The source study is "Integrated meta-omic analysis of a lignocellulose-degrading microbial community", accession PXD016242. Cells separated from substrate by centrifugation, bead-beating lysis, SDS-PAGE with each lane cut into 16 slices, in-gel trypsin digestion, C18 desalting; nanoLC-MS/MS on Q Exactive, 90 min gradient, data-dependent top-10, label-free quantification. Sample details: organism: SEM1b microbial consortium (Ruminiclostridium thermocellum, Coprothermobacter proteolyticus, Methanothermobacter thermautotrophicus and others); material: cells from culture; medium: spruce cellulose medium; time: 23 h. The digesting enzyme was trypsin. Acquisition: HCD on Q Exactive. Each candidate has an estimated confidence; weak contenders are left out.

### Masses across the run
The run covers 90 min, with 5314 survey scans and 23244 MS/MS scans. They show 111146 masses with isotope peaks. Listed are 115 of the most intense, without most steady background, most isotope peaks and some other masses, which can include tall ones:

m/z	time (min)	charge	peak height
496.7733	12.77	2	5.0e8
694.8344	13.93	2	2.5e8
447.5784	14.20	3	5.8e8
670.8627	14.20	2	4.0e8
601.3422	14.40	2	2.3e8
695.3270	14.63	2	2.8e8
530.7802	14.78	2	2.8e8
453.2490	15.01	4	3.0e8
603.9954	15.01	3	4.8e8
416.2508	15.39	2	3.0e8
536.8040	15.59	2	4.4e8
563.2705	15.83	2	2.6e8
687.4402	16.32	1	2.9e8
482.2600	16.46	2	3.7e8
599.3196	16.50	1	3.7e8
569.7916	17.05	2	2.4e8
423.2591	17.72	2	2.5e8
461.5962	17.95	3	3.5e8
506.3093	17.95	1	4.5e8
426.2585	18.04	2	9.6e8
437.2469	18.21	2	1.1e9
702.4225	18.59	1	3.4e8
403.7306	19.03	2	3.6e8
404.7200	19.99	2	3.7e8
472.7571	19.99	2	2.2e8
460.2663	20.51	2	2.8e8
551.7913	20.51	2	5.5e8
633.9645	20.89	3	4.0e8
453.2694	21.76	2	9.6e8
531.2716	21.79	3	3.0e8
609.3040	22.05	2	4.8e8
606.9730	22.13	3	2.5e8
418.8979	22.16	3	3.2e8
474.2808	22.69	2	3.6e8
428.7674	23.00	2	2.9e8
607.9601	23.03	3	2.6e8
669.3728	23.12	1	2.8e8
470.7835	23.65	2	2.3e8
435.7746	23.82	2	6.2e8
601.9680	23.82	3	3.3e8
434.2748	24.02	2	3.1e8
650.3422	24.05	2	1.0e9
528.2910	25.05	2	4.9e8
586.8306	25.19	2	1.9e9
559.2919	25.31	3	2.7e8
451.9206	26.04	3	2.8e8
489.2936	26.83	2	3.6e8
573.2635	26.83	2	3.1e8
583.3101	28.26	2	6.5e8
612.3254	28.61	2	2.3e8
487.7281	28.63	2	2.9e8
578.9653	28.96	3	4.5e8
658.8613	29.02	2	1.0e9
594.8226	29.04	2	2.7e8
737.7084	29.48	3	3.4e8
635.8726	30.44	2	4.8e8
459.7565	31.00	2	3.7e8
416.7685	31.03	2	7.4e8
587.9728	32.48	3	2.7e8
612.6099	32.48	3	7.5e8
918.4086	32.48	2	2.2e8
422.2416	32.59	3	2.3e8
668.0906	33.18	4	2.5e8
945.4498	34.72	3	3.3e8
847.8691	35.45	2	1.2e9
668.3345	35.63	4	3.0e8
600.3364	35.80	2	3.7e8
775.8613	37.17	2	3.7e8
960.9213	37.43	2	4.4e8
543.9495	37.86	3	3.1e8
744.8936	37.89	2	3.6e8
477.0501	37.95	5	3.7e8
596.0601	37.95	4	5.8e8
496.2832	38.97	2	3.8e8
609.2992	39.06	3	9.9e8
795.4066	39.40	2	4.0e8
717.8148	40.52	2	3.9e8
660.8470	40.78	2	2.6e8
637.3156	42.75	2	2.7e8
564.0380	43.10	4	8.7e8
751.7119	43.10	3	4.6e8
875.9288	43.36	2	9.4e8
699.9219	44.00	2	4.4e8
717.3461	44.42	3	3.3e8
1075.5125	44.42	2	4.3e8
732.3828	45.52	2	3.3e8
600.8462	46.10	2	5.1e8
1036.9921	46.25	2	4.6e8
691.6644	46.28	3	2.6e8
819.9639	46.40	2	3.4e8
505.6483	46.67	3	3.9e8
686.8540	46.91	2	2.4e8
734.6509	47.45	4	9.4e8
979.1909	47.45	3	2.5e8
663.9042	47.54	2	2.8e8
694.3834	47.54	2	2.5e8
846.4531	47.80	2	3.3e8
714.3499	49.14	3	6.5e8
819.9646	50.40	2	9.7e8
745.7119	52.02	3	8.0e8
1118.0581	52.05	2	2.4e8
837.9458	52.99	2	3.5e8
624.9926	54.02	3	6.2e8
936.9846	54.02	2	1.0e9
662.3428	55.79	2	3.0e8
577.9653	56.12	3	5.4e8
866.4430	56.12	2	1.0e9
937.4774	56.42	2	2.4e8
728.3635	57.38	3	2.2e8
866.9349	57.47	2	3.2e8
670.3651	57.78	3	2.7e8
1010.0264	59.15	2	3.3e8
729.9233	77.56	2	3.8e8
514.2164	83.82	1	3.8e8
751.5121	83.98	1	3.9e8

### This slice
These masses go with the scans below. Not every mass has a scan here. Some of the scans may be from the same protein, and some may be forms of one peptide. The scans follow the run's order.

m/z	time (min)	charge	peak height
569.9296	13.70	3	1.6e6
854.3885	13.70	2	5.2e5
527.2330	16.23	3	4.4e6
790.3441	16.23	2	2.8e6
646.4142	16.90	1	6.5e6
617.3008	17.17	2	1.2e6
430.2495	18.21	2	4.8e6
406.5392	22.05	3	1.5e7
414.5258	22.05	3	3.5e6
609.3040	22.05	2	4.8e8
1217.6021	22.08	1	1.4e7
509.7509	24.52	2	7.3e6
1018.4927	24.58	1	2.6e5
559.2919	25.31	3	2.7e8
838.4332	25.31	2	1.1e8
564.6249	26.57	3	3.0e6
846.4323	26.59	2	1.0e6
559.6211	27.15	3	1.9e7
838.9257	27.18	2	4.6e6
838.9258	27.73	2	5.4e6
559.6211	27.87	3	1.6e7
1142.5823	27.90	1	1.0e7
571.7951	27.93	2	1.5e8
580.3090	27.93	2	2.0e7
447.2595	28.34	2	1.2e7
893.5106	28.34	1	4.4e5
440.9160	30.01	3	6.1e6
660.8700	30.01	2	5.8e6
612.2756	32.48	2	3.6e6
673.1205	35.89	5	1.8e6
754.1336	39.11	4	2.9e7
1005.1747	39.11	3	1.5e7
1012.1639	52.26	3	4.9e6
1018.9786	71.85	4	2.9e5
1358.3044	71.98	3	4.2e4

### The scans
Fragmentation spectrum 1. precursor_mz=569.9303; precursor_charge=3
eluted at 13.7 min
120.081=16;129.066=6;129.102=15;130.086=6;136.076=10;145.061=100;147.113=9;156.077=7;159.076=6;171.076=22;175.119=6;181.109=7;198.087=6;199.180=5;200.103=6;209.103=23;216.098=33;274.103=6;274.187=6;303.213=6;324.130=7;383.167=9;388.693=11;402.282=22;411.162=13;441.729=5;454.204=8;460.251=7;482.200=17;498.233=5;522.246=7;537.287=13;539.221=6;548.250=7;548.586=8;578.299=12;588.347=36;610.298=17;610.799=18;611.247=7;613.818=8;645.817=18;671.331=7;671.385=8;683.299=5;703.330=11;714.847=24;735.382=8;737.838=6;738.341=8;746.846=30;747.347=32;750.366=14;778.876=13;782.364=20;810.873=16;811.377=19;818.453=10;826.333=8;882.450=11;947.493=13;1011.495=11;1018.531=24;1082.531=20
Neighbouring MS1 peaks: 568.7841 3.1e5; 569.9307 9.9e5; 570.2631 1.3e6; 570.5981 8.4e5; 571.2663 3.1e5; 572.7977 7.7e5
Fragment assignments: 145.061 b2; 588.347 y5; 216.098 b3; 747.347 y13++ isotope; 746.846 y13++; 714.847 y13-CH4SO++; 1018.531 y9-CH4SO; 209.103 AH internal; 402.282 y3; 1082.531 y9; 782.364 y14++; 811.377 y15++ isotope; 610.799 y10++ isotope; 645.817 y11++; 610.298 y10++; 810.873 y15++; 120.081 F immonium; 129.102 y1-H2O; 750.366 y14-CH4SO++; 947.493 y8-CH4SO; 778.876 y15-CH4SO++; 411.162 SDAH internal; 578.299 y10-CH4SO++; 703.330 y12++; 1011.495 y8; 882.450 y7; 818.453 y7-CH4SO; 147.113 y1; 735.382 y6; 826.333 b9; 613.818 y11-CH4SO++; 671.385 y6-CH4SO; 738.341 y13-H2O++ isotope; 671.331 y12-CH4SO++; 324.130 DAH internal; 181.109 AH-CO internal; 737.838 y13-H2O++; 198.087 b3-H2O; 130.086 y1-NH3; 159.076 AS internal; 303.213 y2; 129.066 GA internal; 274.103 ASD internal; 441.729 y7++; 498.233 y13+++
Best hit: SGASDAHAEFM(ox)GEVRK [99%]
From: M18 family aminopeptidase (Cthe_0726, A3DDD2, Acetivibrio thermocellus)

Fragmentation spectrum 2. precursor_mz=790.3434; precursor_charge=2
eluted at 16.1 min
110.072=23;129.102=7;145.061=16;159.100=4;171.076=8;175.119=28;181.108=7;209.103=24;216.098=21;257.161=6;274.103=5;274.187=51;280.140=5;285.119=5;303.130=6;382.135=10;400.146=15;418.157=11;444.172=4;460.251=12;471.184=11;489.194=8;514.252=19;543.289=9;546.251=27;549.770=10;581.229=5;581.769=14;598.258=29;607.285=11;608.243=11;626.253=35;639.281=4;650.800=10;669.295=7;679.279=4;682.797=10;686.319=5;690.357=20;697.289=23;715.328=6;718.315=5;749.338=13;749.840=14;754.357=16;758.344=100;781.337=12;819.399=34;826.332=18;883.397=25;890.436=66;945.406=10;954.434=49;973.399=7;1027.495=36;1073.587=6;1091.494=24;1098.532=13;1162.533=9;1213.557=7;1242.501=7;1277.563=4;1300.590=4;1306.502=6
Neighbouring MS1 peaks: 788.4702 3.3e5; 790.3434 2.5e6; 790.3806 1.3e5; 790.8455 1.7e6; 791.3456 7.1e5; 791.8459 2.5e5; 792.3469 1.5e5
Compared with scan 1, this peptide measures about 128.10 Da lighter. Recurring here: scan 1's b2, b3 and b9. Moved by the same mass: scan 1's y2 to 175.119 (y1 here), y3 to 274.187 (y2 here), y5 to 460.251 (y4 here), y6 to 607.285 (y5 here), y7 to 754.357 (y6 here).
Fragment assignments: 758.344 precursor-CH4SO++; 890.436 y8-CH4SO; 274.187 y2; 954.434 y8; 1027.495 y9-CH4SO; 626.253 b7; 819.399 y7-CH4SO; 598.258 a7; 175.119 y1; 546.251 y9++; 883.397 y7; 209.103 AH internal; 1091.494 y9; 110.072 H immonium; 697.289 b8; 216.098 b3; 690.357 y6-CH4SO; 514.252 y9-CH4SO++; 826.332 b9; 754.357 y6; 145.061 b2; 400.146 b5-H2O; 581.769 y10++; 1098.532 y10-CH4SO; 460.251 y4; 781.337 precursor-H2O++; 607.285 y5; 471.184 b6-H2O; 608.243 b7-H2O; 418.157 b5; 549.770 y10-CH4SO++; 945.406 a10; 650.800 y12-CH4SO++; 682.797 y12++; 543.289 y5-CH4SO; 1162.533 y10; 489.194 b6; 973.399 b10; 669.295 a8; 1213.557 y11-CH4SO; 181.108 AH-CO internal; 1242.501 b13-CH4SO; 1306.502 b13; 257.161 y2-NH3; 303.130 b4; 686.319 y13-CH4SO++; 274.103 ASD internal; 718.315 y13++; 285.119 b4-H2O; 280.140 AHA internal; 639.281 y11++; 1277.563 y11; 1300.590 y12-CH4SO; 679.279 b8-H2O
Best hit: SGASDAHAEFM(ox)GEVR [99%]
From: M18 family aminopeptidase (Cthe_0726, A3DDD2, Acetivibrio thermocellus)

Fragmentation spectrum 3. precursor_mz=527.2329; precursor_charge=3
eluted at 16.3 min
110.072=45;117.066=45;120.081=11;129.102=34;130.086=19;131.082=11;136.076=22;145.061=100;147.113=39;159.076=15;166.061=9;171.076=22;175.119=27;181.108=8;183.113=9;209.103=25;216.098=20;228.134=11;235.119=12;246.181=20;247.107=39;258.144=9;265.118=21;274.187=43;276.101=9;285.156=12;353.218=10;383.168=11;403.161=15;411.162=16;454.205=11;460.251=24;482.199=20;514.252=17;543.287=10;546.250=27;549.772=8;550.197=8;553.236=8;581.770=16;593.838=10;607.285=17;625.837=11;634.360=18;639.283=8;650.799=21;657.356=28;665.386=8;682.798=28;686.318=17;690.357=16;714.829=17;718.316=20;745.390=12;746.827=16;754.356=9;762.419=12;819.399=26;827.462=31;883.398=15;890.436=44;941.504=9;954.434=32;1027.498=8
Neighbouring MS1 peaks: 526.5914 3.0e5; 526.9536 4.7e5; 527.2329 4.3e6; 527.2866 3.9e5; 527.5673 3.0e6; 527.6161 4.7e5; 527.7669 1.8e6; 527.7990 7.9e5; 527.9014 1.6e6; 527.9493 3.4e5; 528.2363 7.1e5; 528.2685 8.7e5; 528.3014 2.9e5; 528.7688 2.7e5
Same neutral mass as scan 2, in a different charge state and at about the same time. Recurring here: that scan's y6, y7, y8, y9++, y10++, y11++, y12++ and y13++.
Fragment assignments: 145.061 b2; 117.066 a2; 110.072 H immonium; 890.436 y8-CH4SO; 274.187 y2; 954.434 y8; 682.798 y12++; 546.250 y9++; 175.119 y1; 819.399 y7-CH4SO; 460.251 y4; 650.799 y12-CH4SO++; 216.098 b3; 718.316 y13++; 607.285 y5; 686.318 y13-CH4SO++; 714.829 y14-CH4SO++; 514.252 y9-CH4SO++; 411.162 SDAH internal; 690.357 y6-CH4SO; 581.770 y10++; 746.827 y14++; 883.398 y7; 120.081 F immonium; 543.287 y5-CH4SO; 754.356 y6; 549.772 y10-CH4SO++; 1027.498 y9-CH4SO; 639.283 y11++
Best hit: SGASDAHAEFM(ox)GEVR [99%]
From: M18 family aminopeptidase (Cthe_0726, A3DDD2, Acetivibrio thermocellus)

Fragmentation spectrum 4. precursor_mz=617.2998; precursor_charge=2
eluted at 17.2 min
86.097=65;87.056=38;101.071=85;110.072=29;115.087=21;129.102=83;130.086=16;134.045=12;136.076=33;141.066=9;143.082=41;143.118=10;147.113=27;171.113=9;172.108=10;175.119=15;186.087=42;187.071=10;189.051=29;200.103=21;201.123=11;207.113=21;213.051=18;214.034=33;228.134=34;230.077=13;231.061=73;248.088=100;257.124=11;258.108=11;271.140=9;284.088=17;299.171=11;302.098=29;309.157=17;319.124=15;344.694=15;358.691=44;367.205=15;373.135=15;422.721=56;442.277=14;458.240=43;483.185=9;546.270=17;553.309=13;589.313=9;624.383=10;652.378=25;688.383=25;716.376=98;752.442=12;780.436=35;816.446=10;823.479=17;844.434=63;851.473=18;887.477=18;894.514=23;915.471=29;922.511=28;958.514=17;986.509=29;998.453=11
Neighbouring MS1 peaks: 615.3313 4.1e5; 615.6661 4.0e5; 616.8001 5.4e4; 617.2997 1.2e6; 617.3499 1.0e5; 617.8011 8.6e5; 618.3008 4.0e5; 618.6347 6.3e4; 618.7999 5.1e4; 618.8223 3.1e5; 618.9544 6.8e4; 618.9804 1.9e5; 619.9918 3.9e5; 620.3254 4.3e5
Fragment assignments: 248.088 y2; 716.376 b6; 101.071 Q immonium; 231.061 y2-NH3; 86.097 L/I immonium; 844.434 b7; 422.721 b7++; 358.691 b6++; 458.240 b8++; 186.087 AN internal; 143.082 AA internal; 87.056 N immonium; 780.436 b7-CH4SO; 228.134 VQ internal; 302.098 y3-NH3; 915.471 b8; 986.509 b9; 922.511 b9-CH4SO; 688.383 a6; 652.378 b6-CH4SO; 200.103 QA internal; 115.087 AA-CO internal; 887.477 a8; 851.473 b8-CH4SO; 958.514 a9; 309.157 b5++; 546.270 b4; 373.135 y4-NH3; 319.124 y3; 230.077 y2-H2O; 553.309 b5-CH4SO; 134.045 y1; 299.171 AVQ internal; 257.124 AAN internal; 143.118 AV-CO internal; 172.108 QA-CO internal; 171.113 AV internal; 271.140 QAA internal
Best hit: M(ox)RELAVQAAND [99%]
From: Flagellin (fla, L7VMT1, Thermoclostridium stercorarium)

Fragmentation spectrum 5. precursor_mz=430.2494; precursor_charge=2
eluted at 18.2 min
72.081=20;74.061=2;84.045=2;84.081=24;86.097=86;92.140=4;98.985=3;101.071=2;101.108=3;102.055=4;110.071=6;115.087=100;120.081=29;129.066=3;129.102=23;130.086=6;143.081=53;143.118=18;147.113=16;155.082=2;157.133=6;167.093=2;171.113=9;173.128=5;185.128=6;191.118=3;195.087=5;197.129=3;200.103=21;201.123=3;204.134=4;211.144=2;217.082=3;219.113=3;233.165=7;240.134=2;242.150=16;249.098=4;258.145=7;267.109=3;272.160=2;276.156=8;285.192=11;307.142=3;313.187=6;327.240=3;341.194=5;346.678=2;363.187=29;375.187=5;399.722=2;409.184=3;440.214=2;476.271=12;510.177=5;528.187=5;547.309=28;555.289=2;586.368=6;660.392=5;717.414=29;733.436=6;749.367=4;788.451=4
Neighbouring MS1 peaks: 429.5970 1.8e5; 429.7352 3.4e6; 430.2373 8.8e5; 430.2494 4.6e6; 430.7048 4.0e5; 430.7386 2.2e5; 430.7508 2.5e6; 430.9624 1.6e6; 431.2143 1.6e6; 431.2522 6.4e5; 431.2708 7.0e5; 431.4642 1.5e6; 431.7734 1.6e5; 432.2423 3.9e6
Fragment assignments: 115.087 a2; 86.097 L/I immonium; 143.081 b2; 717.414 y7; 363.187 y3; 547.309 y5; 84.081 K-NH3 immonium; 129.102 y1-H2O; 200.103 b3; 143.118 GL-CO internal; 147.113 y1; 242.150 AGL internal; 476.271 y4; 285.192 a4; 171.113 GL internal; 276.156 y2; 258.145 y2-H2O; 185.128 LA internal; 157.133 LA-CO internal; 130.086 y1-NH3; 313.187 b4; 660.392 y6; 173.128 IS-CO internal; 788.451 y8; 102.055 E immonium; 201.123 IS internal; 129.066 AG internal; 101.108 K immonium; 217.082 SE internal; 272.160 AIS internal; 101.071 AG-CO internal; 84.045 E-H2O immonium
Best hit: AAGLAISEK [99%]
From: Flagellin (fla, L7VMT1, Thermoclostridium stercorarium)

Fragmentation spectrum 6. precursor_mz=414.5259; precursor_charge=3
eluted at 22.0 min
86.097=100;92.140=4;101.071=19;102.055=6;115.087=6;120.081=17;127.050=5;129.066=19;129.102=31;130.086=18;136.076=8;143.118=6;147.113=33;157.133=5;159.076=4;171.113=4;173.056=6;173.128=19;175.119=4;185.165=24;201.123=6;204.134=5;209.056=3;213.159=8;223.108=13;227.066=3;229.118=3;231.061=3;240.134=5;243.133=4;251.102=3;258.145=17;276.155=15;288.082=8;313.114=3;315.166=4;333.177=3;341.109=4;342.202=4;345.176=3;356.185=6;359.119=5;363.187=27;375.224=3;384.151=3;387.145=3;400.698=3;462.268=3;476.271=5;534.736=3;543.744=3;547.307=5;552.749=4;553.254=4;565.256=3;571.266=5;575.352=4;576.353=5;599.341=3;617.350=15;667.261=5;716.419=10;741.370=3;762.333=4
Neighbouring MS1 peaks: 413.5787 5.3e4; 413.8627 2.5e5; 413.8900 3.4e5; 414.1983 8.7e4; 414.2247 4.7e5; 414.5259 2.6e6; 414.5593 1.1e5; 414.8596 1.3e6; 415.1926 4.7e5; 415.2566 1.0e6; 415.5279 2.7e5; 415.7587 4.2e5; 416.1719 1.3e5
Fragment assignments: no ion series assigned
Best hit: not identified

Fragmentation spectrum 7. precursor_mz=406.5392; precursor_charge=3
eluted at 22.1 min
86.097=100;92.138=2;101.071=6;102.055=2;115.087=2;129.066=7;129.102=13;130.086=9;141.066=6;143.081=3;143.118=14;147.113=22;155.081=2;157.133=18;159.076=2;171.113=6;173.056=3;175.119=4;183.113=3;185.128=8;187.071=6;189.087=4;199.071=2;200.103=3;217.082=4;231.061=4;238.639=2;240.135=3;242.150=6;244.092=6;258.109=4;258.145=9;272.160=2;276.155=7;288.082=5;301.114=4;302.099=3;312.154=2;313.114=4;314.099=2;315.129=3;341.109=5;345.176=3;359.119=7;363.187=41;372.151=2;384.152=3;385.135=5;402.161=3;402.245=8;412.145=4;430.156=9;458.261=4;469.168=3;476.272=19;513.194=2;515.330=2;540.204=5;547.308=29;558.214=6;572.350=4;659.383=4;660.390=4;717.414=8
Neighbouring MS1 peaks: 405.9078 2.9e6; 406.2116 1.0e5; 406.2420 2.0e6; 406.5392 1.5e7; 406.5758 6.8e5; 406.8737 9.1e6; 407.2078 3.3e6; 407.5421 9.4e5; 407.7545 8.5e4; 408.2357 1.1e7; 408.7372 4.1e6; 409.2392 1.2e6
Compared with scan 5, the neutral mass is about 358.11 Da heavier. The peaks in common include scan 5's y1, y2, y3, y4, y5, y6 and y7. Moved by the same mass: that scan's b3 to 558.214 (b7 here).
Fragment assignments: 86.097 L/I immonium; 363.187 y3; 547.308 y5; 147.113 y1; 476.272 y4; 157.133 LA-CO internal; 143.118 GL-CO internal; 129.102 y1-H2O; 430.156 b5; 130.086 y1-NH3; 258.145 y2-H2O; 185.128 LA internal; 717.414 y7; 276.155 y2; 129.066 b2; 359.119 b4; 187.071 DA internal; 558.214 b7; 242.150 AGL internal; 171.113 GL internal; 101.071 a2; 244.092 b3; 341.109 b4-H2O; 288.082 GDD internal; 540.204 b7-H2O; 412.145 b5-H2O; 231.061 DD internal; 217.082 SE internal; 660.390 y6; 458.261 y4-H2O; 189.087 SE-CO internal; 258.109 DAA internal; 315.129 DAAG internal; 173.056 GD internal; 200.103 AAG internal; 143.081 AA internal; 402.161 a5; 302.099 DDA internal; 345.176 y3-H2O; 272.160 AIS internal; 159.076 DA-CO internal; 199.071 SE-H2O internal; 115.087 AA-CO internal; 102.055 E immonium; 238.639 y4++
Best hit: AGDDAAGLAISEK [99%]
From: Flagellin (fla, L7VMT1, Thermoclostridium stercorarium)

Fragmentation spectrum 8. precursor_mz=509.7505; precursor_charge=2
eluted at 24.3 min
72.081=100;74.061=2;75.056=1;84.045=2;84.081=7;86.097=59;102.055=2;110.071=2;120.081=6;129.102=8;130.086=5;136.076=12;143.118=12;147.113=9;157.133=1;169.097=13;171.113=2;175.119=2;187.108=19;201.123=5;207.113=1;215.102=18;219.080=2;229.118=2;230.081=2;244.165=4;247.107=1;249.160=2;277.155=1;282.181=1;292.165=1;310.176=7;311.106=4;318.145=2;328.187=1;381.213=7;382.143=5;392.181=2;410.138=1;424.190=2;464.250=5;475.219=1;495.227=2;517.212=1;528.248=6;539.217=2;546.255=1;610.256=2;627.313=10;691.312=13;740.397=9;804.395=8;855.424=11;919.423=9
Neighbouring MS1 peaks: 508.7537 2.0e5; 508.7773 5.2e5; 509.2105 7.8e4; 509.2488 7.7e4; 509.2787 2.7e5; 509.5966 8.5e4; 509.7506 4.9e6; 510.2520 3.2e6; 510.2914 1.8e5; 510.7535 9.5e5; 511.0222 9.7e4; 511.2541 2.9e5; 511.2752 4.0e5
Fragment assignments: 72.081 V immonium; 86.097 L/I immonium; 187.108 a2; 215.102 b2; 691.312 y5; 136.076 Y immonium; 855.424 y7-CH4SO; 627.313 y5-CH4SO; 147.113 y1; 740.397 y6-CH4SO; 919.423 y7; 804.395 y6; 129.102 y1-H2O; 381.213 y3; 84.081 K-NH3 immonium; 310.176 y2; 528.248 y4; 201.123 DI-CO internal; 382.143 YM(ox)A internal; 464.250 y4-CH4SO; 130.086 y1-NH3; 311.106 YM(ox) internal; 249.160 IY-CO internal; 424.190 IYM(ox) internal; 392.181 DIY internal; 219.080 M(ox)A internal; 229.118 DI internal; 495.227 IYM(ox)A internal; 539.217 DIYM(ox) internal; 277.155 IY internal; 292.165 y2-H2O; 328.187 b3
Best hit: VDIYM(ox)AYK [99%]
From: M18 family aminopeptidase (Cthe_0726, A3DDD2, Acetivibrio thermocellus)

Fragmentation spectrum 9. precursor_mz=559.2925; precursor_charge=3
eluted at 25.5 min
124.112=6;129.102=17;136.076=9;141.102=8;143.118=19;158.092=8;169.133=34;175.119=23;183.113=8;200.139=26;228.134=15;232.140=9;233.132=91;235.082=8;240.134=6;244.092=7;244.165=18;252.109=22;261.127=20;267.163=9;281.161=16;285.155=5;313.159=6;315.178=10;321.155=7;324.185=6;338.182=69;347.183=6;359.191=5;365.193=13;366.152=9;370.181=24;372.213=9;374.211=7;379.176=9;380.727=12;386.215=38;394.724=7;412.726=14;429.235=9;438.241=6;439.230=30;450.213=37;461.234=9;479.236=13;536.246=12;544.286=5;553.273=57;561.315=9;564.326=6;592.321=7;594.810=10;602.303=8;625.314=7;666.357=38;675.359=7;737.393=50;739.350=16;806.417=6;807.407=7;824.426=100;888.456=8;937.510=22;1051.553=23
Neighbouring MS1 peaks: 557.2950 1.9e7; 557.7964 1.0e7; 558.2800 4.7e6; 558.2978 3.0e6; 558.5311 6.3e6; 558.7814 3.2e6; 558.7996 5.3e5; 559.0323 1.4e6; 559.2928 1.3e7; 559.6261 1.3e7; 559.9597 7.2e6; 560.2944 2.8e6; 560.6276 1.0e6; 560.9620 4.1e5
Fragment assignments: 824.426 y7; 233.132 a2; 338.182 y2; 553.273 y4; 737.393 y6; 666.357 y5; 439.230 y3; 200.139 IN-CO internal; 370.181 b6++; 175.119 y1; 1051.553 y9; 937.510 y8; 252.109 NH internal; 261.127 b2; 739.350 b6; 228.134 IN internal; 365.193 INH internal; 479.236 INHN internal; 536.246 y4-NH3; 594.810 y10++; 136.076 Y immonium; 561.315 b5-CH4SO; 366.152 NHN internal; 461.234 b8-H2O++; 158.092 y1-NH3; 321.155 y2-NH3; 807.407 y7-NH3; 374.211 b3; 625.314 b5; 675.359 b6-CH4SO; 313.159 b5++; 806.417 y7-H2O
Best hit: M(ox)IINHNISALNTYR [99%]
From: Flagellin (fla, L7VMT1, Thermoclostridium stercorarium)

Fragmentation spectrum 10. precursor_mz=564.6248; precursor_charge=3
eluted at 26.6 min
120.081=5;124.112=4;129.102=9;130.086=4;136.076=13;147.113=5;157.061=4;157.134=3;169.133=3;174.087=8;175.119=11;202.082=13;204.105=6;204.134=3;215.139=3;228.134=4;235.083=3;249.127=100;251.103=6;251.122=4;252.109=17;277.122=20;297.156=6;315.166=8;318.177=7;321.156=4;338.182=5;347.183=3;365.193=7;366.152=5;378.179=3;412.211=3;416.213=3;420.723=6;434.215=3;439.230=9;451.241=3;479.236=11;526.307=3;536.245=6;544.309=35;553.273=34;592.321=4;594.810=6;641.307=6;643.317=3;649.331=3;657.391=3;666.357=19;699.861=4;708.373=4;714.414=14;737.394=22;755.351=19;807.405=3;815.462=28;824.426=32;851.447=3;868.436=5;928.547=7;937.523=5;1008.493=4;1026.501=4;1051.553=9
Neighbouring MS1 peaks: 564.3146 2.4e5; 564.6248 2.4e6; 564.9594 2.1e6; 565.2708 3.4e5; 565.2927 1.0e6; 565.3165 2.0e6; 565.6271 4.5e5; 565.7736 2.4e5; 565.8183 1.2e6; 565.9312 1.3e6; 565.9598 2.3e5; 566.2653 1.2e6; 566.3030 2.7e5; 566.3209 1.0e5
Compared with scan 9, this peptide measures about 16.00 Da heavier. Recurring here: scan 9's y2, y3, y4, y5, y6, y7, y9 and y10++. Shifted by that mass, divided by the ion's charge: scan 9's b2 to 277.122, b5 to 641.307, b5++ to 321.156, b6 to 755.351, b6++ to 378.179.
Fragment assignments: 249.127 a2; 553.273 y4; 824.426 y7; 737.394 y6; 277.122 b2; 755.351 b6; 666.357 y5; 252.109 NH internal; 136.076 Y immonium; 175.119 y1; 479.236 INHN internal; 439.230 y3; 1051.553 y9; 315.166 NIS internal; 365.193 INH internal; 297.156 NIS-H2O internal; 594.810 y10++; 536.245 y4-NH3; 641.307 b5; 868.436 b7; 366.152 NHN internal; 338.182 y2; 708.373 y12++; 1026.501 b9; 699.861 y12-NH3++; 228.134 IN internal; 321.156 b5++; 1008.493 b9-H2O; 378.179 b6++; 643.317 y11-NH3++; 649.331 y5-NH3; 807.405 y7-NH3
Best hit: M(diox)IINHNISALNTYR [90%]
From: Flagellin (fla, L7VMT1, Thermoclostridium stercorarium)

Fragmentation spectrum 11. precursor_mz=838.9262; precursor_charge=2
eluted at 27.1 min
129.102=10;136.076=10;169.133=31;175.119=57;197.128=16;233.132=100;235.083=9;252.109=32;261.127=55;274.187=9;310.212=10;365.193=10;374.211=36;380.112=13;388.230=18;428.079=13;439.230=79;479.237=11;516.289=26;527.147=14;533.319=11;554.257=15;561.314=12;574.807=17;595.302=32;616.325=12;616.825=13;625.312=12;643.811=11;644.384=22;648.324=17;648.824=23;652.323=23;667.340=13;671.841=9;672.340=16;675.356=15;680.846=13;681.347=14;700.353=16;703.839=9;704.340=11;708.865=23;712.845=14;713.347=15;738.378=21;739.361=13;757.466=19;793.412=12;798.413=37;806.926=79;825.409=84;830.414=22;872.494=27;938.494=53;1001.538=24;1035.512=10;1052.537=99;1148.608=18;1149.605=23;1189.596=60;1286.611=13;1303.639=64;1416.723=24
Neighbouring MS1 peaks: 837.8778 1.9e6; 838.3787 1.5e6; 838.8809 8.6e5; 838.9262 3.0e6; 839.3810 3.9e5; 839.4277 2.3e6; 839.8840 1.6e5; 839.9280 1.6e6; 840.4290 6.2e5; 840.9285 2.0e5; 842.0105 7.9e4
Against scan 9, the neutral mass is about 0.98 Da heavier. Recurring here: that scan's b2, b3, b5, b6, y1 and y3. Moved by the same mass: scan 9's y4 to 554.257, y5 to 667.340, y6 to 738.378, y7 to 825.409, y8 to 938.494.
Fragment assignments: 233.132 a2; 1052.537 y9; 825.409 y7; 806.926 precursor-CH4SO++; 439.230 y3; 1303.639 y11; 1189.596 y10; 175.119 y1; 261.127 b2; 938.494 y8; 374.211 b3; 595.302 y10++; 252.109 NH internal; 1416.723 y12; 652.323 y11++; 708.865 y12++; 830.414 precursor-NH3++; 738.378 y6; 197.128 b2-CH4SO; 700.353 y12-NH3++; 554.257 y4; 675.356 b6-CH4SO; 739.361 b6; 667.340 y5; 1286.611 y11-NH3; 561.314 b5-CH4SO; 625.312 b5; 643.811 y11-NH3++; 479.237 INHN internal; 365.193 INH internal; 1035.512 y9-NH3; 136.076 Y immonium; 310.212 b3-CH4SO
Best hit: M(ox)IINHNISALN(deam)TYR [99%]
From: Flagellin (fla, L7VMT1, Thermoclostridium stercorarium)

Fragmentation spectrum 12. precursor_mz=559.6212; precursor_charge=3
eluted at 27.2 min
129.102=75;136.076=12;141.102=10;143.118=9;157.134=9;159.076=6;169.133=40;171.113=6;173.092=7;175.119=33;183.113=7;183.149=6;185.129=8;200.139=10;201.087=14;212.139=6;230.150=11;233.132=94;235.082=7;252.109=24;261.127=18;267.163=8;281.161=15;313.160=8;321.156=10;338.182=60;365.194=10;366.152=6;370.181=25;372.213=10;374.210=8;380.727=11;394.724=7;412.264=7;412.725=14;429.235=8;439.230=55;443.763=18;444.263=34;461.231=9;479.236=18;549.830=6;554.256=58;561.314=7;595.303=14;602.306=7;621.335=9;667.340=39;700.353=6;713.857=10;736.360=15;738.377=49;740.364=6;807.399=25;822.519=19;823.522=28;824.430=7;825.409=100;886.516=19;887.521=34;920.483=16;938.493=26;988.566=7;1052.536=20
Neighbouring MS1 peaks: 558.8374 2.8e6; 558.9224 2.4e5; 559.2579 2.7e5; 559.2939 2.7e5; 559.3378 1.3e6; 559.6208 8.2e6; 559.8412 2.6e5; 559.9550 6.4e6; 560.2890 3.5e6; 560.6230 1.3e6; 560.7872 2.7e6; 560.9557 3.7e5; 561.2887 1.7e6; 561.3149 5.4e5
Same neutral mass as scan 11, in a different charge state and at about the same time. Recurring here: scan 11's y3, y4, y5, y6, y7, y8, y9 and y10++.
Fragment assignments: 825.409 y7; 233.132 a2; 338.182 y2; 554.256 y4; 439.230 y3; 738.377 y6; 667.340 y5; 175.119 y1; 938.493 y8; 807.399 y7-H2O; 370.181 b6++; 252.109 NH internal; 1052.536 y9; 261.127 b2; 479.236 INHN internal; 920.483 y8-H2O; 595.303 y10++; 136.076 Y immonium; 321.156 y2-NH3; 365.194 INH internal; 157.134 AL-CO internal; 461.231 b8-H2O++; 313.160 b5++; 185.129 AL internal; 374.210 b3; 561.314 b5-CH4SO; 159.076 SA internal; 366.152 NHN internal; 700.353 y12-NH3++
Best hit: M(ox)IINHNISALN(deam)TYR [99%]
From: Flagellin (fla, L7VMT1, Thermoclostridium stercorarium)

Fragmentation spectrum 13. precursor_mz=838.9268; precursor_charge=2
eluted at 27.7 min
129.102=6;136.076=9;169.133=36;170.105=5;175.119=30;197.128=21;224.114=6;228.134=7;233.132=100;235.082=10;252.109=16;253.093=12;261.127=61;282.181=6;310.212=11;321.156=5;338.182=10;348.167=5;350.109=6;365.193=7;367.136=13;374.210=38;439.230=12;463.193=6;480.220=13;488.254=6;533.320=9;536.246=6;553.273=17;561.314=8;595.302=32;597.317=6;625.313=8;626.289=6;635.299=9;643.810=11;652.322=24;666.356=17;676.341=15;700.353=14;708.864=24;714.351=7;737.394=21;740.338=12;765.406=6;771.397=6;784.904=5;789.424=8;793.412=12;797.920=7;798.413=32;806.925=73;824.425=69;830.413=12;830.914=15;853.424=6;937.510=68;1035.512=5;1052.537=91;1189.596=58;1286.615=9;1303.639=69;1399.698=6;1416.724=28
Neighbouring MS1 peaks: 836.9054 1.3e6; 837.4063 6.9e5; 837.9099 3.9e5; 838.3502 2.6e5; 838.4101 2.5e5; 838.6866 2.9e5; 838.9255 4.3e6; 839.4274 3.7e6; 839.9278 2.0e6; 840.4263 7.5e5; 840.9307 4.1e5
The same precursor as scan 11. A modification may sit on another residue here, which would move the fragments between the two sites. Recurring here: that scan's y3, y9, y10, y10++, y11, y11++, y12 and y12++.
Fragment assignments: 233.132 a2; 1052.537 y9; 806.925 precursor-CH4SO++; 824.425 y7; 1303.639 y11; 937.510 y8; 261.127 b2; 1189.596 y10; 374.210 b3; 595.302 y10++; 175.119 y1; 1416.724 y12; 708.864 y12++; 652.322 y11++; 197.128 b2-CH4SO; 737.394 y6; 666.356 y5; 553.273 y4; 252.109 NH internal; 676.341 b6-CH4SO; 830.914 precursor-NH3++ isotope; 700.353 y12-NH3++; 480.220 INHN(deam) internal; 367.136 NHN(deam) internal; 253.093 HN(deam) internal; 830.413 precursor-NH3++; 740.338 b6; 439.230 y3; 310.212 b3-CH4SO; 643.810 y11-NH3++; 338.182 y2; 1286.615 y11-NH3; 136.076 Y immonium; 625.313 b5; 789.424 b7-CH4SO; 561.314 b5-CH4SO; 228.134 IN internal; 365.193 INH internal; 853.424 b7; 597.317 a5; 224.114 NH-CO internal; 536.246 y4-NH3; 488.254 b4; 765.406 y13++; 1399.698 y12-NH3; 1035.512 y9-NH3; 321.156 y2-NH3
Best hit: M(ox)IINHN(deam)ISALNTYR [99%]
From: Flagellin (fla, L7VMT1, Thermoclostridium stercorarium)

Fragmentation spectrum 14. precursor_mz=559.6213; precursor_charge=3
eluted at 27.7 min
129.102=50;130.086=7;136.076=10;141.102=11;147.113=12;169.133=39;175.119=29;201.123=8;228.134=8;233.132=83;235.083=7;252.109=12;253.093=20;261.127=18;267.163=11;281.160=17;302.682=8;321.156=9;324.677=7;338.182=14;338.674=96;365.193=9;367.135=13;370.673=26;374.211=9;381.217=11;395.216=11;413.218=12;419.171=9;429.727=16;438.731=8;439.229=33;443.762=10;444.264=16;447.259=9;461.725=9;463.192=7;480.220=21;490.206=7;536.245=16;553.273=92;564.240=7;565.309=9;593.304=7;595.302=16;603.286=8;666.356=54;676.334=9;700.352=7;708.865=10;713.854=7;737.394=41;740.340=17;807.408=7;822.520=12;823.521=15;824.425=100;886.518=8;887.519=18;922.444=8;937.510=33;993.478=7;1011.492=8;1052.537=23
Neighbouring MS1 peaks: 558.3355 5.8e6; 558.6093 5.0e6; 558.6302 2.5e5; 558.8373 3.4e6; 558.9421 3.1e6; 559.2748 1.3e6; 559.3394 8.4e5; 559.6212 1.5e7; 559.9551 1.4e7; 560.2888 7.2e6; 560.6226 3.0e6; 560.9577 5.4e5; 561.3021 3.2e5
Same precursor as scan 12 and at about the same time. A modification may sit on another residue here, which would move the fragments between the two sites. Recurring here: that scan's b2, b3, y1, y2, y3, y9 and y10++.
Fragment assignments: 824.425 y7; 553.273 y4; 233.132 a2; 666.356 y5; 737.394 y6; 439.229 y3; 937.510 y8; 175.119 y1; 370.673 b6++; 1052.537 y9; 480.220 INHN(deam) internal; 253.093 HN(deam) internal; 261.127 b2; 740.340 b6; 595.302 y10++; 536.245 y4-NH3; 338.182 y2; 367.135 NHN(deam) internal; 252.109 NH internal; 708.865 y12++; 136.076 Y immonium; 321.156 y2-NH3; 365.193 INH internal; 461.725 b8-H2O++; 374.211 b3; 228.134 IN internal; 201.123 IS internal; 1011.492 b9; 922.444 b8-H2O; 700.352 y12-NH3++; 993.478 b9-H2O; 324.677 y5-H2O++
Best hit: M(ox)IINHN(deam)ISALNTYR [99%]
From: Flagellin (fla, L7VMT1, Thermoclostridium stercorarium)

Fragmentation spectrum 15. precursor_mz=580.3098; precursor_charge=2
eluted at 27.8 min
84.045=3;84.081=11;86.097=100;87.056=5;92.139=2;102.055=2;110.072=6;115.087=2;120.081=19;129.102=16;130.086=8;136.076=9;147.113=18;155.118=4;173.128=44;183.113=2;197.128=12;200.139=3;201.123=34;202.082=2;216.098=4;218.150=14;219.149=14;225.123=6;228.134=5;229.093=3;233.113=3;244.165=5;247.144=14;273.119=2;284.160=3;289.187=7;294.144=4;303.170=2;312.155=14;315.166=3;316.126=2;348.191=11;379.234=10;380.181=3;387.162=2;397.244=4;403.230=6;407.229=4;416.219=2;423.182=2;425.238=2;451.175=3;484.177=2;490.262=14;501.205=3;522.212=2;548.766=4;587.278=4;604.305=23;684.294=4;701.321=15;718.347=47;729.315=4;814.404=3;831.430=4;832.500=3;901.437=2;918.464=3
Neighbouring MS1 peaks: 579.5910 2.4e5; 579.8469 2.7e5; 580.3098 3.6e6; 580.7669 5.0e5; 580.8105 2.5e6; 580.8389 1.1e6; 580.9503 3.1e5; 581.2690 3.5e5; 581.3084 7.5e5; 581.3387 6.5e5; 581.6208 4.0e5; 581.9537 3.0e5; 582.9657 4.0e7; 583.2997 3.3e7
Fragment assignments: 86.097 L/I immonium; 718.347 y7; 201.123 y2-NH3; 604.305 y6; 147.113 y1; 129.102 y1-H2O; 701.321 y7-NH3; 312.155 b3-NH3; 218.150 y2; 490.262 y5; 84.081 K-NH3 immonium; 130.086 y1-NH3; 289.187 y3; 225.123 b2-NH3; 403.230 y4; 228.134 LN internal; 87.056 N immonium; 587.278 y6-NH3; 831.430 y8; 294.144 y6-NH3++; 315.166 SLN internal; 229.093 NN internal; 84.045 Q-NH3 immonium; 918.464 y9; 814.404 y8-NH3; 200.139 y2-H2O; 416.219 y8++; 387.162 NSNA internal; 202.082 NS internal; 901.437 y9-NH3; 273.119 SNA internal; 316.126 NNS internal; 425.238 b4-NH3
Best hit: QLSLNNSNAAK [99%]
From: Flagellin (fla, L7VMT1, Thermoclostridium stercorarium)

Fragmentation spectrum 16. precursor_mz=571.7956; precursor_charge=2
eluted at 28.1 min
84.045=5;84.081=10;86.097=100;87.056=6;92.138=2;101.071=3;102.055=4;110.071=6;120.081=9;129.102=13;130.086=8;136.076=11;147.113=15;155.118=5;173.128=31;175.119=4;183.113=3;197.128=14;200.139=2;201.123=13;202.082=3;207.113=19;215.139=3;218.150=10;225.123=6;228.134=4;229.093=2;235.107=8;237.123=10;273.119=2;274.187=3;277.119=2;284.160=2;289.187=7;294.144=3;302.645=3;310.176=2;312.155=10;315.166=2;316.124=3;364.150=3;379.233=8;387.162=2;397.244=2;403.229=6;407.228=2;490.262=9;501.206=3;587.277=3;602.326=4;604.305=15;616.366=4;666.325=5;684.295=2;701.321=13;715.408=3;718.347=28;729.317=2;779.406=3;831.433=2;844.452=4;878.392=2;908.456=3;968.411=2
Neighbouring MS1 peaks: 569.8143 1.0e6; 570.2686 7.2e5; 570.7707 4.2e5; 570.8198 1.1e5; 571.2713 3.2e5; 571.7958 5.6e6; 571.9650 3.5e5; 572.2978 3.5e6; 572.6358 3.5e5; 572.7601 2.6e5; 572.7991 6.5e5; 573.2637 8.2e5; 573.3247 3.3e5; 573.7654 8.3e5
Relative to scan 15, the neutral mass is about 17.03 Da lighter. Shared peaks include that scan's y1, y2, y3, y4, y5, y6, y7 and y8.
Fragment assignments: 86.097 L/I immonium; 718.347 y7; 207.113 b2-H2O; 604.305 y6; 147.113 y1; 197.128 a2; 129.102 y1-H2O; 701.321 y7-NH3; 201.123 y2-NH3; 84.081 K-NH3 immonium; 218.150 y2; 312.155 b3; 237.123 y5-NH3++; 490.262 y5; 130.086 y1-NH3; 289.187 y3; 225.123 b2; 403.229 y4; 87.056 N immonium; 84.045 a1; 228.134 LN internal; 587.277 y6-NH3; 101.071 Q immonium; 294.144 b3-H2O; 202.082 NS internal; 316.124 NNS internal; 229.093 NN internal; 315.166 SLN internal; 200.139 y2-H2O; 407.228 b4-H2O; 387.162 NSNA internal; 273.119 SNA internal; 831.433 y8; 284.160 a3
Best hit: (pyro)-QLSLNNSNAAK [99%]
From: Flagellin (fla, L7VMT1, Thermoclostridium stercorarium)

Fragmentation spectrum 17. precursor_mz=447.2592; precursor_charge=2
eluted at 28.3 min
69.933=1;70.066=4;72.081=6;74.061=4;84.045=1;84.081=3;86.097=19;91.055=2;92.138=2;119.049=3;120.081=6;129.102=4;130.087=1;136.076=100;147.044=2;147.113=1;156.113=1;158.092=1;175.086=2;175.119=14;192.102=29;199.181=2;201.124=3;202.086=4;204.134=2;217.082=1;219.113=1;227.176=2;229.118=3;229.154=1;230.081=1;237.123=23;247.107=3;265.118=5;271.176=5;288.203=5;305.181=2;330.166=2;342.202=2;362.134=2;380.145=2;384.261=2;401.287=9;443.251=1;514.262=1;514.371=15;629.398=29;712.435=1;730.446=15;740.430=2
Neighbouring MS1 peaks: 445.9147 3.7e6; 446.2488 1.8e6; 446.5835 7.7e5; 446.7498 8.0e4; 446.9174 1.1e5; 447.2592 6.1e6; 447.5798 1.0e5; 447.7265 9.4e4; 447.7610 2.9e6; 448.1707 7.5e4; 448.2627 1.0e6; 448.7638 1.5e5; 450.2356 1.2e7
Fragment assignments: 136.076 Y immonium; 629.398 y5; 237.123 a2; 86.097 L/I immonium; 514.371 y4; 730.446 y6; 175.119 y1; 401.287 y3; 265.118 b2; 288.203 y2; 271.176 y2-NH3; 74.061 T immonium; 201.124 DI-CO internal; 229.118 DI internal; 247.107 b2-H2O; 362.134 b3-H2O; 227.176 II internal; 380.145 b3; 199.181 II-CO internal; 384.261 y3-NH3; 342.202 DII internal; 330.166 TDI internal; 158.092 y1-NH3; 217.082 TD internal; 712.435 y6-H2O; 443.251 TDII internal
Best hit: YTDIILR [99%]
From: M18 family aminopeptidase (Cthe_0726, A3DDD2, Acetivibrio thermocellus)

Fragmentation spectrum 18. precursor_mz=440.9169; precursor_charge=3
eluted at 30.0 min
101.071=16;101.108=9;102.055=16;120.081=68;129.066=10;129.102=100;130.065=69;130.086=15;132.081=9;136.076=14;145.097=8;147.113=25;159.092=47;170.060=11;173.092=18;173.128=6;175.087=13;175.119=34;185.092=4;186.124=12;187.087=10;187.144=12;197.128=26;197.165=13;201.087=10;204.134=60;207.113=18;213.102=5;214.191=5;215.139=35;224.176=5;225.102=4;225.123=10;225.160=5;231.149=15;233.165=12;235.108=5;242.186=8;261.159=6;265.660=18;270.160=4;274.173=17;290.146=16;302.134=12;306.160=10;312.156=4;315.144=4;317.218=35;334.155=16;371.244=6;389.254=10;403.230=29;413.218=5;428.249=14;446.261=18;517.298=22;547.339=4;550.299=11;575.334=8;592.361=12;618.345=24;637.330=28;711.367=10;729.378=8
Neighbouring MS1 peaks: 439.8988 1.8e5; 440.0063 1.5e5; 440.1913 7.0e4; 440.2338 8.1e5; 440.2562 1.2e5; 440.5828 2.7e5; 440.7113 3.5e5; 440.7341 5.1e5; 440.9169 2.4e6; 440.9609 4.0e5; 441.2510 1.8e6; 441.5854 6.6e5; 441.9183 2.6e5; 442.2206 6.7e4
Fragment assignments: 129.102 y1-H2O; 120.081 F immonium; 204.134 y2; 159.092 W immonium; 317.218 y3; 147.113 y1; 618.345 y6; 517.298 y5; 446.261 y4; 101.071 Q immonium; 102.055 E immonium; 130.086 y1-NH3; 428.249 y4-H2O; 186.124 b3-H2O++; 302.134 TAE internal; 550.299 b9-H2O++; 389.254 b3; 101.108 a1; 729.378 y7-NH3; 575.334 b4; 242.186 b2; 371.244 b3-H2O; 225.160 b2-NH3; 224.176 b2-H2O; 214.191 a2; 547.339 a4
Best hit: KIFWQTAELGK [99%]
From: M18 family aminopeptidase (Cthe_0726, A3DDD2, Acetivibrio thermocellus)

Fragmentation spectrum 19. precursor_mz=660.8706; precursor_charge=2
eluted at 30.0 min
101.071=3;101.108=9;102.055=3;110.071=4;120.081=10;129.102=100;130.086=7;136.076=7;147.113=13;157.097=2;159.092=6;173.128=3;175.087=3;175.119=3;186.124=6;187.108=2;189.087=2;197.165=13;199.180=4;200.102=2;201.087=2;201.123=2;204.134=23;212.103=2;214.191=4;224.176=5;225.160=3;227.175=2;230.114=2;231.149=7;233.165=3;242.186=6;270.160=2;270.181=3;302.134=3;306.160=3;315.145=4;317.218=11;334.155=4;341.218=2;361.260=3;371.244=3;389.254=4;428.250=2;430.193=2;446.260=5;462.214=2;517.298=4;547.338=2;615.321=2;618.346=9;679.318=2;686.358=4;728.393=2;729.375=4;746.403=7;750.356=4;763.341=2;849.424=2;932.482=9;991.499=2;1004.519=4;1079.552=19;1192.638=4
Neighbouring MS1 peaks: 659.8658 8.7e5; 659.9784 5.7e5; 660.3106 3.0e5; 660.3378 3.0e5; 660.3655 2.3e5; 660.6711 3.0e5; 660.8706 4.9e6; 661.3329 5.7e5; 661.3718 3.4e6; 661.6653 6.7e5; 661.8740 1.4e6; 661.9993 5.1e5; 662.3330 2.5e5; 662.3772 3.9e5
The same neutral mass as scan 18, in a different charge state and at about the same time. Recurring here: scan 18's b2, b3, y1, y2, y3, y4, y5 and y6.
Fragment assignments: 129.102 y1-H2O; 204.134 y2; 1079.552 y9; 147.113 y1; 317.218 y3; 120.081 F immonium; 932.482 y8; 101.108 a1; 618.346 y6; 130.086 y1-NH3; 746.403 y7; 242.186 b2; 186.124 y2-H2O; 159.092 W immonium; 224.176 b2-H2O; 446.260 y4; 1192.638 y10; 334.155 FW internal; 729.375 y7-NH3; 517.298 y5; 1004.519 b8; 315.145 WQ internal; 214.191 a2; 389.254 b3; 225.160 b2-NH3; 102.055 E immonium; 361.260 a3; 371.244 b3-H2O; 101.071 Q immonium; 306.160 FW-CO internal; 302.134 TAE internal; 462.214 FWQ internal; 201.087 AE internal; 428.250 y4-H2O; 430.193 QTAE internal; 728.393 y7-H2O; 187.108 y2-NH3; 212.103 QT-H2O internal; 230.114 QT internal
Best hit: KIFWQTAELGK [99%]
From: M18 family aminopeptidase (Cthe_0726, A3DDD2, Acetivibrio thermocellus)

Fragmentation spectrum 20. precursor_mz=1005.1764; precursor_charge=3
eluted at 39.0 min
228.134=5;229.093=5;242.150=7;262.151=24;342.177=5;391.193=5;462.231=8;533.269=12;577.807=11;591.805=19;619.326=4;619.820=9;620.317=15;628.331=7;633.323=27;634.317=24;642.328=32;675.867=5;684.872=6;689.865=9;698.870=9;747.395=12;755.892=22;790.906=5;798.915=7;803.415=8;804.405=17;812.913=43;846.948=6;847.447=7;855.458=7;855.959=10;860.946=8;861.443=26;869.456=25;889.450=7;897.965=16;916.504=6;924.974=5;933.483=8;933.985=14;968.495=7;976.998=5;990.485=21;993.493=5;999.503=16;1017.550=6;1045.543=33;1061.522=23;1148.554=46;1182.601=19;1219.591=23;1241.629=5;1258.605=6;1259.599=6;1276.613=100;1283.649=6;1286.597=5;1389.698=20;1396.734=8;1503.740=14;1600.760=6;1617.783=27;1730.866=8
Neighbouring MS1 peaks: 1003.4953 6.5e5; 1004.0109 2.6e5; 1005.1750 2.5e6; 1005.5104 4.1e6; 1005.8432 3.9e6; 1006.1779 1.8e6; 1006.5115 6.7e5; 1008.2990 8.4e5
Fragment assignments: 1276.613 y13; 1148.554 y11; 812.913 b14++; 1045.543 b9; 642.328 b11++; 633.323 b11-H2O++; 1617.783 y16; 861.443 y8; 869.456 b15++; 634.317 y6; 262.151 y2; 1219.591 y12; 1061.522 y10; 755.892 b13++; 990.485 y9; 1389.698 y14; 591.805 b10++; 1182.601 b10; 804.405 b14-NH3++; 999.503 precursor-NH3+++; 897.965 b16++; 933.985 b17++ isotope; 1503.740 y15; 533.269 b5; 747.395 y7; 689.865 b12-H2O++; 698.870 b12++; 462.231 y4; 1396.734 b12; 933.483 b17++; 860.946 b15-NH3++; 803.415 b7; 1730.866 y17; 889.450 b16-NH3++; 242.150 b3; 968.495 b18-NH3++; 1283.649 b11; 1259.599 y13-H2O isotope; 916.504 b8; 1600.760 y16-NH3; 1258.605 y13-H2O; 1017.550 a9; 342.177 INN internal; 391.193 y3; 228.134 IN internal; 229.093 NN internal; 924.974 b17-NH3++; 976.998 b18++
Best hit: LGAYQNRLEHTINNLGASAENLTAAESR [99%]
From: Flagellin (fla, L7VMT1, Thermoclostridium stercorarium)

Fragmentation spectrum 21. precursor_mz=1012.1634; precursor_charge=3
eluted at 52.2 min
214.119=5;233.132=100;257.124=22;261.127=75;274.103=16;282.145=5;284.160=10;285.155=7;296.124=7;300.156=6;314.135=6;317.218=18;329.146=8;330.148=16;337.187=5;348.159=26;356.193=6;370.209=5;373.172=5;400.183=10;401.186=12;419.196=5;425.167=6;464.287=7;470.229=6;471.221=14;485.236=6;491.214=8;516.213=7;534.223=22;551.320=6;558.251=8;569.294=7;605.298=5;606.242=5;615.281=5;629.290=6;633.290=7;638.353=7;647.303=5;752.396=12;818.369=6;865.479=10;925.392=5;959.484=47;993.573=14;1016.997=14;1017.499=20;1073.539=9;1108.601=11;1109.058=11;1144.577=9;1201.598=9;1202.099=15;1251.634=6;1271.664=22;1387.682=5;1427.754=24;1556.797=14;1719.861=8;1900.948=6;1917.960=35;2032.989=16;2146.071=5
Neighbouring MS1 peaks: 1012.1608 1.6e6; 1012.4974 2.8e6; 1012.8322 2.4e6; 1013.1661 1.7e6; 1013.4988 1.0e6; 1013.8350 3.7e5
Fragment assignments: 233.132 a2; 261.127 b2; 959.484 y17++; 1917.960 y17; 348.159 b3; 1427.754 y13; 534.223 b5; 257.124 NAA internal; 1271.664 y11; 1017.499 y18++ isotope; 317.218 y3; 2032.989 y18; 330.148 b3-H2O; 274.103 SAD internal; 1202.099 y22++ isotope; 1556.797 y14; 1016.997 y18++; 993.573 y9; 401.186 b4-H2O; 752.396 y7; 1108.601 y10; 1109.058 y20++; 284.160 b3-CH4SO; 865.479 y8; 400.183 ADVN internal; 1073.539 y19++; 1201.598 y22++; 1144.577 y21++; 491.214 PTYE internal; 1719.861 y15; 329.146 DVN internal; 464.287 y4; 638.353 y6; 296.124 DPT-H2O internal; 516.213 b5-H2O; 633.290 b6; 569.294 b6-CH4SO; 285.155 VNA internal; 300.156 AID internal; 1900.948 y17-NH3; 551.320 y5; 314.135 DPT internal; 356.193 VNAA internal; 818.369 b8; 370.209 NAAI internal; 373.172 SADV internal; 214.119 VN internal; 605.298 a6; 647.303 PTYEGV internal; 2146.071 y19; 1387.682 y26++; 419.196 b4; 615.281 b6-H2O
Best hit: M(ox)LSADVNAAIDPTYEGVYDKLNSSFIGK [99%]
From: M18 family aminopeptidase (Cthe_0726, A3DDD2, Acetivibrio thermocellus)

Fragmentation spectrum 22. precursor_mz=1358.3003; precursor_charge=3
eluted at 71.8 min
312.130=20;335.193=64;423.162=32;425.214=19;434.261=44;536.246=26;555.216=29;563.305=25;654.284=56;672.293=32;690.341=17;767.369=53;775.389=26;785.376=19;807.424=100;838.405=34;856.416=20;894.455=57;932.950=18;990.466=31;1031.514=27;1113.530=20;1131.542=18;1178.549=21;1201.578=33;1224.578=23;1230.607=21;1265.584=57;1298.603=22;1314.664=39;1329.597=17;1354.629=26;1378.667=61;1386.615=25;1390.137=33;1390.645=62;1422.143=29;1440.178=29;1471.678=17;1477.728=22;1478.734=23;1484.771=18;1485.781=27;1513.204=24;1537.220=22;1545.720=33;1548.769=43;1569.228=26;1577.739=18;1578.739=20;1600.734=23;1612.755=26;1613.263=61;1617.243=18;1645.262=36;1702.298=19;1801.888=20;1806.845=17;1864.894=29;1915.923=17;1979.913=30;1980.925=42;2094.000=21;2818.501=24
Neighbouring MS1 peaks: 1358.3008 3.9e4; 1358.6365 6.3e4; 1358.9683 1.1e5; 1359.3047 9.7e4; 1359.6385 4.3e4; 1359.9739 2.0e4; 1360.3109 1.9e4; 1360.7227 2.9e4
Fragment assignments: 807.424 y7; 335.193 y3; 1390.645 y26-CH4SO++ isotope; 1378.667 y12; 894.455 y8; 1265.584 y11; 654.284 b8-H2O; 767.369 b9-H2O; 434.261 y4; 1548.769 y14; 1980.925 y18 isotope; 1314.664 y12-CH4SO; 838.405 b10-H2O; 1390.137 y26-CH4SO++; 1201.578 y11-CH4SO; 672.293 b8; 990.466 y18++; 1979.913 y18; 1422.143 y26++; 1864.894 y17; 1031.514 y9; 1485.781 y14-CH4SO isotope; 1354.629 y25-CH4SO++; 563.305 y5; 1386.615 y25++; 1600.734 y29-NH3++; 1478.734 y13 isotope; 1477.728 y13; 1178.549 y10; 1230.607 b13; 1578.739 b16; 856.416 b10; 1113.530 b12-H2O; 785.376 b9; 932.950 y17++; 1131.542 b12; 1484.771 y14-CH4SO; 1471.678 y27++; 1915.923 y18-CH4SO; 1329.597 y24++
Best hit: VDQGGGGTIAQFVANM(diox)GMDVIDC(cam)GVAVLSM(ox)HSPFEVTSK [45%]; VDQGGGGTIAQFVANMGM(diox)DVIDC(cam)GVAVLSM(ox)HSPFEVTSK [40%]
From: M18 family aminopeptidase (Cthe_0726, A3DDD2, Acetivibrio thermocellus)

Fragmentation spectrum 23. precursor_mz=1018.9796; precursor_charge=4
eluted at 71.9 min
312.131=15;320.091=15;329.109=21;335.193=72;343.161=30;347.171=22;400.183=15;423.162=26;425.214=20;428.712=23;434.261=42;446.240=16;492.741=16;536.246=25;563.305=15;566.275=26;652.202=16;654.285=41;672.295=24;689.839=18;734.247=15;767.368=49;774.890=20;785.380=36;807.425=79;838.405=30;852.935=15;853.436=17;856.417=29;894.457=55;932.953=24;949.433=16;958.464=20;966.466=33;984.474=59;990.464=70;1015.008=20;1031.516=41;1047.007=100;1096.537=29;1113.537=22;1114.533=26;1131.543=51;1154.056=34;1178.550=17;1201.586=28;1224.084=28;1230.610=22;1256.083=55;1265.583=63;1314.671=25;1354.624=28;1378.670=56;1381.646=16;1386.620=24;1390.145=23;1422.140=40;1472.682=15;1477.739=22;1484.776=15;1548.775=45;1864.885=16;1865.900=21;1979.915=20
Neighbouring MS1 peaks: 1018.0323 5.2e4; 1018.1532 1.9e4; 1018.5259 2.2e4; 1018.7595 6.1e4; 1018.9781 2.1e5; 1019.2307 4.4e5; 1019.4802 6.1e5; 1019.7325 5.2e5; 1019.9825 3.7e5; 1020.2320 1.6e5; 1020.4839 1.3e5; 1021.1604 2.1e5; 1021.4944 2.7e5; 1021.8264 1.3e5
Fragment assignments: 1047.007 y19++; 807.425 y7; 335.193 y3; 990.464 y18++; 1265.583 y11; 984.474 b11; 1378.670 y12; 894.457 y8; 1131.543 b12; 767.368 b9-H2O; 1548.775 y14; 434.261 y4; 1031.516 y9; 654.285 b8-H2O; 1422.140 y26++; 785.380 b9; 1154.056 y21++; 966.466 b11-H2O; 343.161 b3; 838.405 b10-H2O; 1096.537 y20++; 856.417 b10; 1201.586 y11-CH4SO; 1354.624 y25-CH4SO++; 1114.533 b12-H2O isotope; 1314.671 y12-CH4SO; 932.953 y17++; 672.295 b8; 1386.620 y25++; 1390.145 y26-CH4SO++; 1113.537 b12-H2O; 1477.739 y13; 347.171 AQF internal; 1230.610 b13; 1865.900 y17 isotope; 958.464 y18-CH4SO++; 1979.915 y18; 774.890 y14++; 1015.008 y19-CH4SO++; 689.839 y12++; 853.436 y16++ isotope; 1178.550 y10; 446.240 AQFV internal; 1864.885 y17; 563.305 y5; 1484.776 y14-CH4SO; 400.183 b4; 852.935 y16++
Best hit: VDQGGGGTIAQFVANMGM(diox)DVIDC(cam)GVAVLSM(ox)HSPFEVTSK [45%]; VDQGGGGTIAQFVANM(diox)GMDVIDC(cam)GVAVLSM(ox)HSPFEVTSK [45%]
From: M18 family aminopeptidase (Cthe_0726, A3DDD2, Acetivibrio thermocellus)

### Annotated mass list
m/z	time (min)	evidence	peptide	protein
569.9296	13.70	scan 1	SGASDAHAEFM(ox)GEVRK	M18 family aminopeptidase (A3DDD2)
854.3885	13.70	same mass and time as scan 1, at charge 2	SGASDAHAEFM(ox)GEVRK	M18 family aminopeptidase (A3DDD2)
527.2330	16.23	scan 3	SGASDAHAEFM(ox)GEVR	M18 family aminopeptidase (A3DDD2)
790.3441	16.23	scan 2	SGASDAHAEFM(ox)GEVR	M18 family aminopeptidase (A3DDD2)
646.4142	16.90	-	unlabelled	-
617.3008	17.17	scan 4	M(ox)RELAVQAAND	fla
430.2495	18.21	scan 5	AAGLAISEK	fla
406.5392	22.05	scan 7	AGDDAAGLAISEK	fla
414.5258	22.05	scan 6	unlabelled	-
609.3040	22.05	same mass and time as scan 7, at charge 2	AGDDAAGLAISEK	fla
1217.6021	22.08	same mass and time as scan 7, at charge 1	AGDDAAGLAISEK	fla
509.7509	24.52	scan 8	VDIYM(ox)AYK	M18 family aminopeptidase (A3DDD2)
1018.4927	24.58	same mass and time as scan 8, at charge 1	VDIYM(ox)AYK	M18 family aminopeptidase (A3DDD2)
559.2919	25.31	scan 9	M(ox)IINHNISALNTYR	fla
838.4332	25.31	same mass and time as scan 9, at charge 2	M(ox)IINHNISALNTYR	fla
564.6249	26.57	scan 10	M(diox)IINHNISALNTYR	fla
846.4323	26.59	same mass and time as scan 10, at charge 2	M(diox)IINHNISALNTYR	fla
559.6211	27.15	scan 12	M(ox)IINHNISALN(deam)TYR	fla
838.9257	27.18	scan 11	M(ox)IINHNISALN(deam)TYR	fla
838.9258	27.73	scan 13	M(ox)IINHN(deam)ISALNTYR	fla
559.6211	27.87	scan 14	M(ox)IINHN(deam)ISALNTYR	fla
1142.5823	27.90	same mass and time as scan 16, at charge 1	(pyro)-QLSLNNSNAAK	fla
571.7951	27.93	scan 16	(pyro)-QLSLNNSNAAK	fla
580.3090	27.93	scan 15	QLSLNNSNAAK	fla
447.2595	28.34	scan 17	YTDIILR	M18 family aminopeptidase (A3DDD2)
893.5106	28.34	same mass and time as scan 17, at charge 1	YTDIILR	M18 family aminopeptidase (A3DDD2)
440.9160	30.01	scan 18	KIFWQTAELGK	M18 family aminopeptidase (A3DDD2)
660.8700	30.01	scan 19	KIFWQTAELGK	M18 family aminopeptidase (A3DDD2)
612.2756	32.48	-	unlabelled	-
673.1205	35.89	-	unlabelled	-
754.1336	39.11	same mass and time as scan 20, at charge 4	LGAYQNRLEHTINNLGASAENLTAAESR	fla
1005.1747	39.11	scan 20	LGAYQNRLEHTINNLGASAENLTAAESR	fla
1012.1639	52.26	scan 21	M(ox)LSADVNAAIDPTYEGVYDKLNSSFIGK	M18 family aminopeptidase (A3DDD2)
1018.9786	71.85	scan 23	VDQGGGGTIAQFVANMGM(diox)DVIDC(cam)GVAVLSM(ox)HSPFEVTSK (site uncertain)	M18 family aminopeptidase (A3DDD2)
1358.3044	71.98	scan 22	VDQGGGGTIAQFVANM(diox)GMDVIDC(cam)GVAVLSM(ox)HSPFEVTSK (site uncertain)	M18 family aminopeptidase (A3DDD2)

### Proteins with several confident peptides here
- Scans 1, 2, 3, 8, 17, 18, 19, 21, 22 and 23: 7 peptides of M18 family aminopeptidase (Cthe_0726, A3DDD2, Acetivibrio thermocellus). These scans cover residues 357-363, 371-398, 412-427 and 433-490 of its 500 residues.
- Scans 4, 5, 7, 9, 10, 11, 12, 13, 14, 15, 16 and 20: 6 peptides of Flagellin (fla, L7VMT1, Thermoclostridium stercorarium). These scans cover residues 1-25, 39-51, 90-100 and 345-372 of its 414 residues.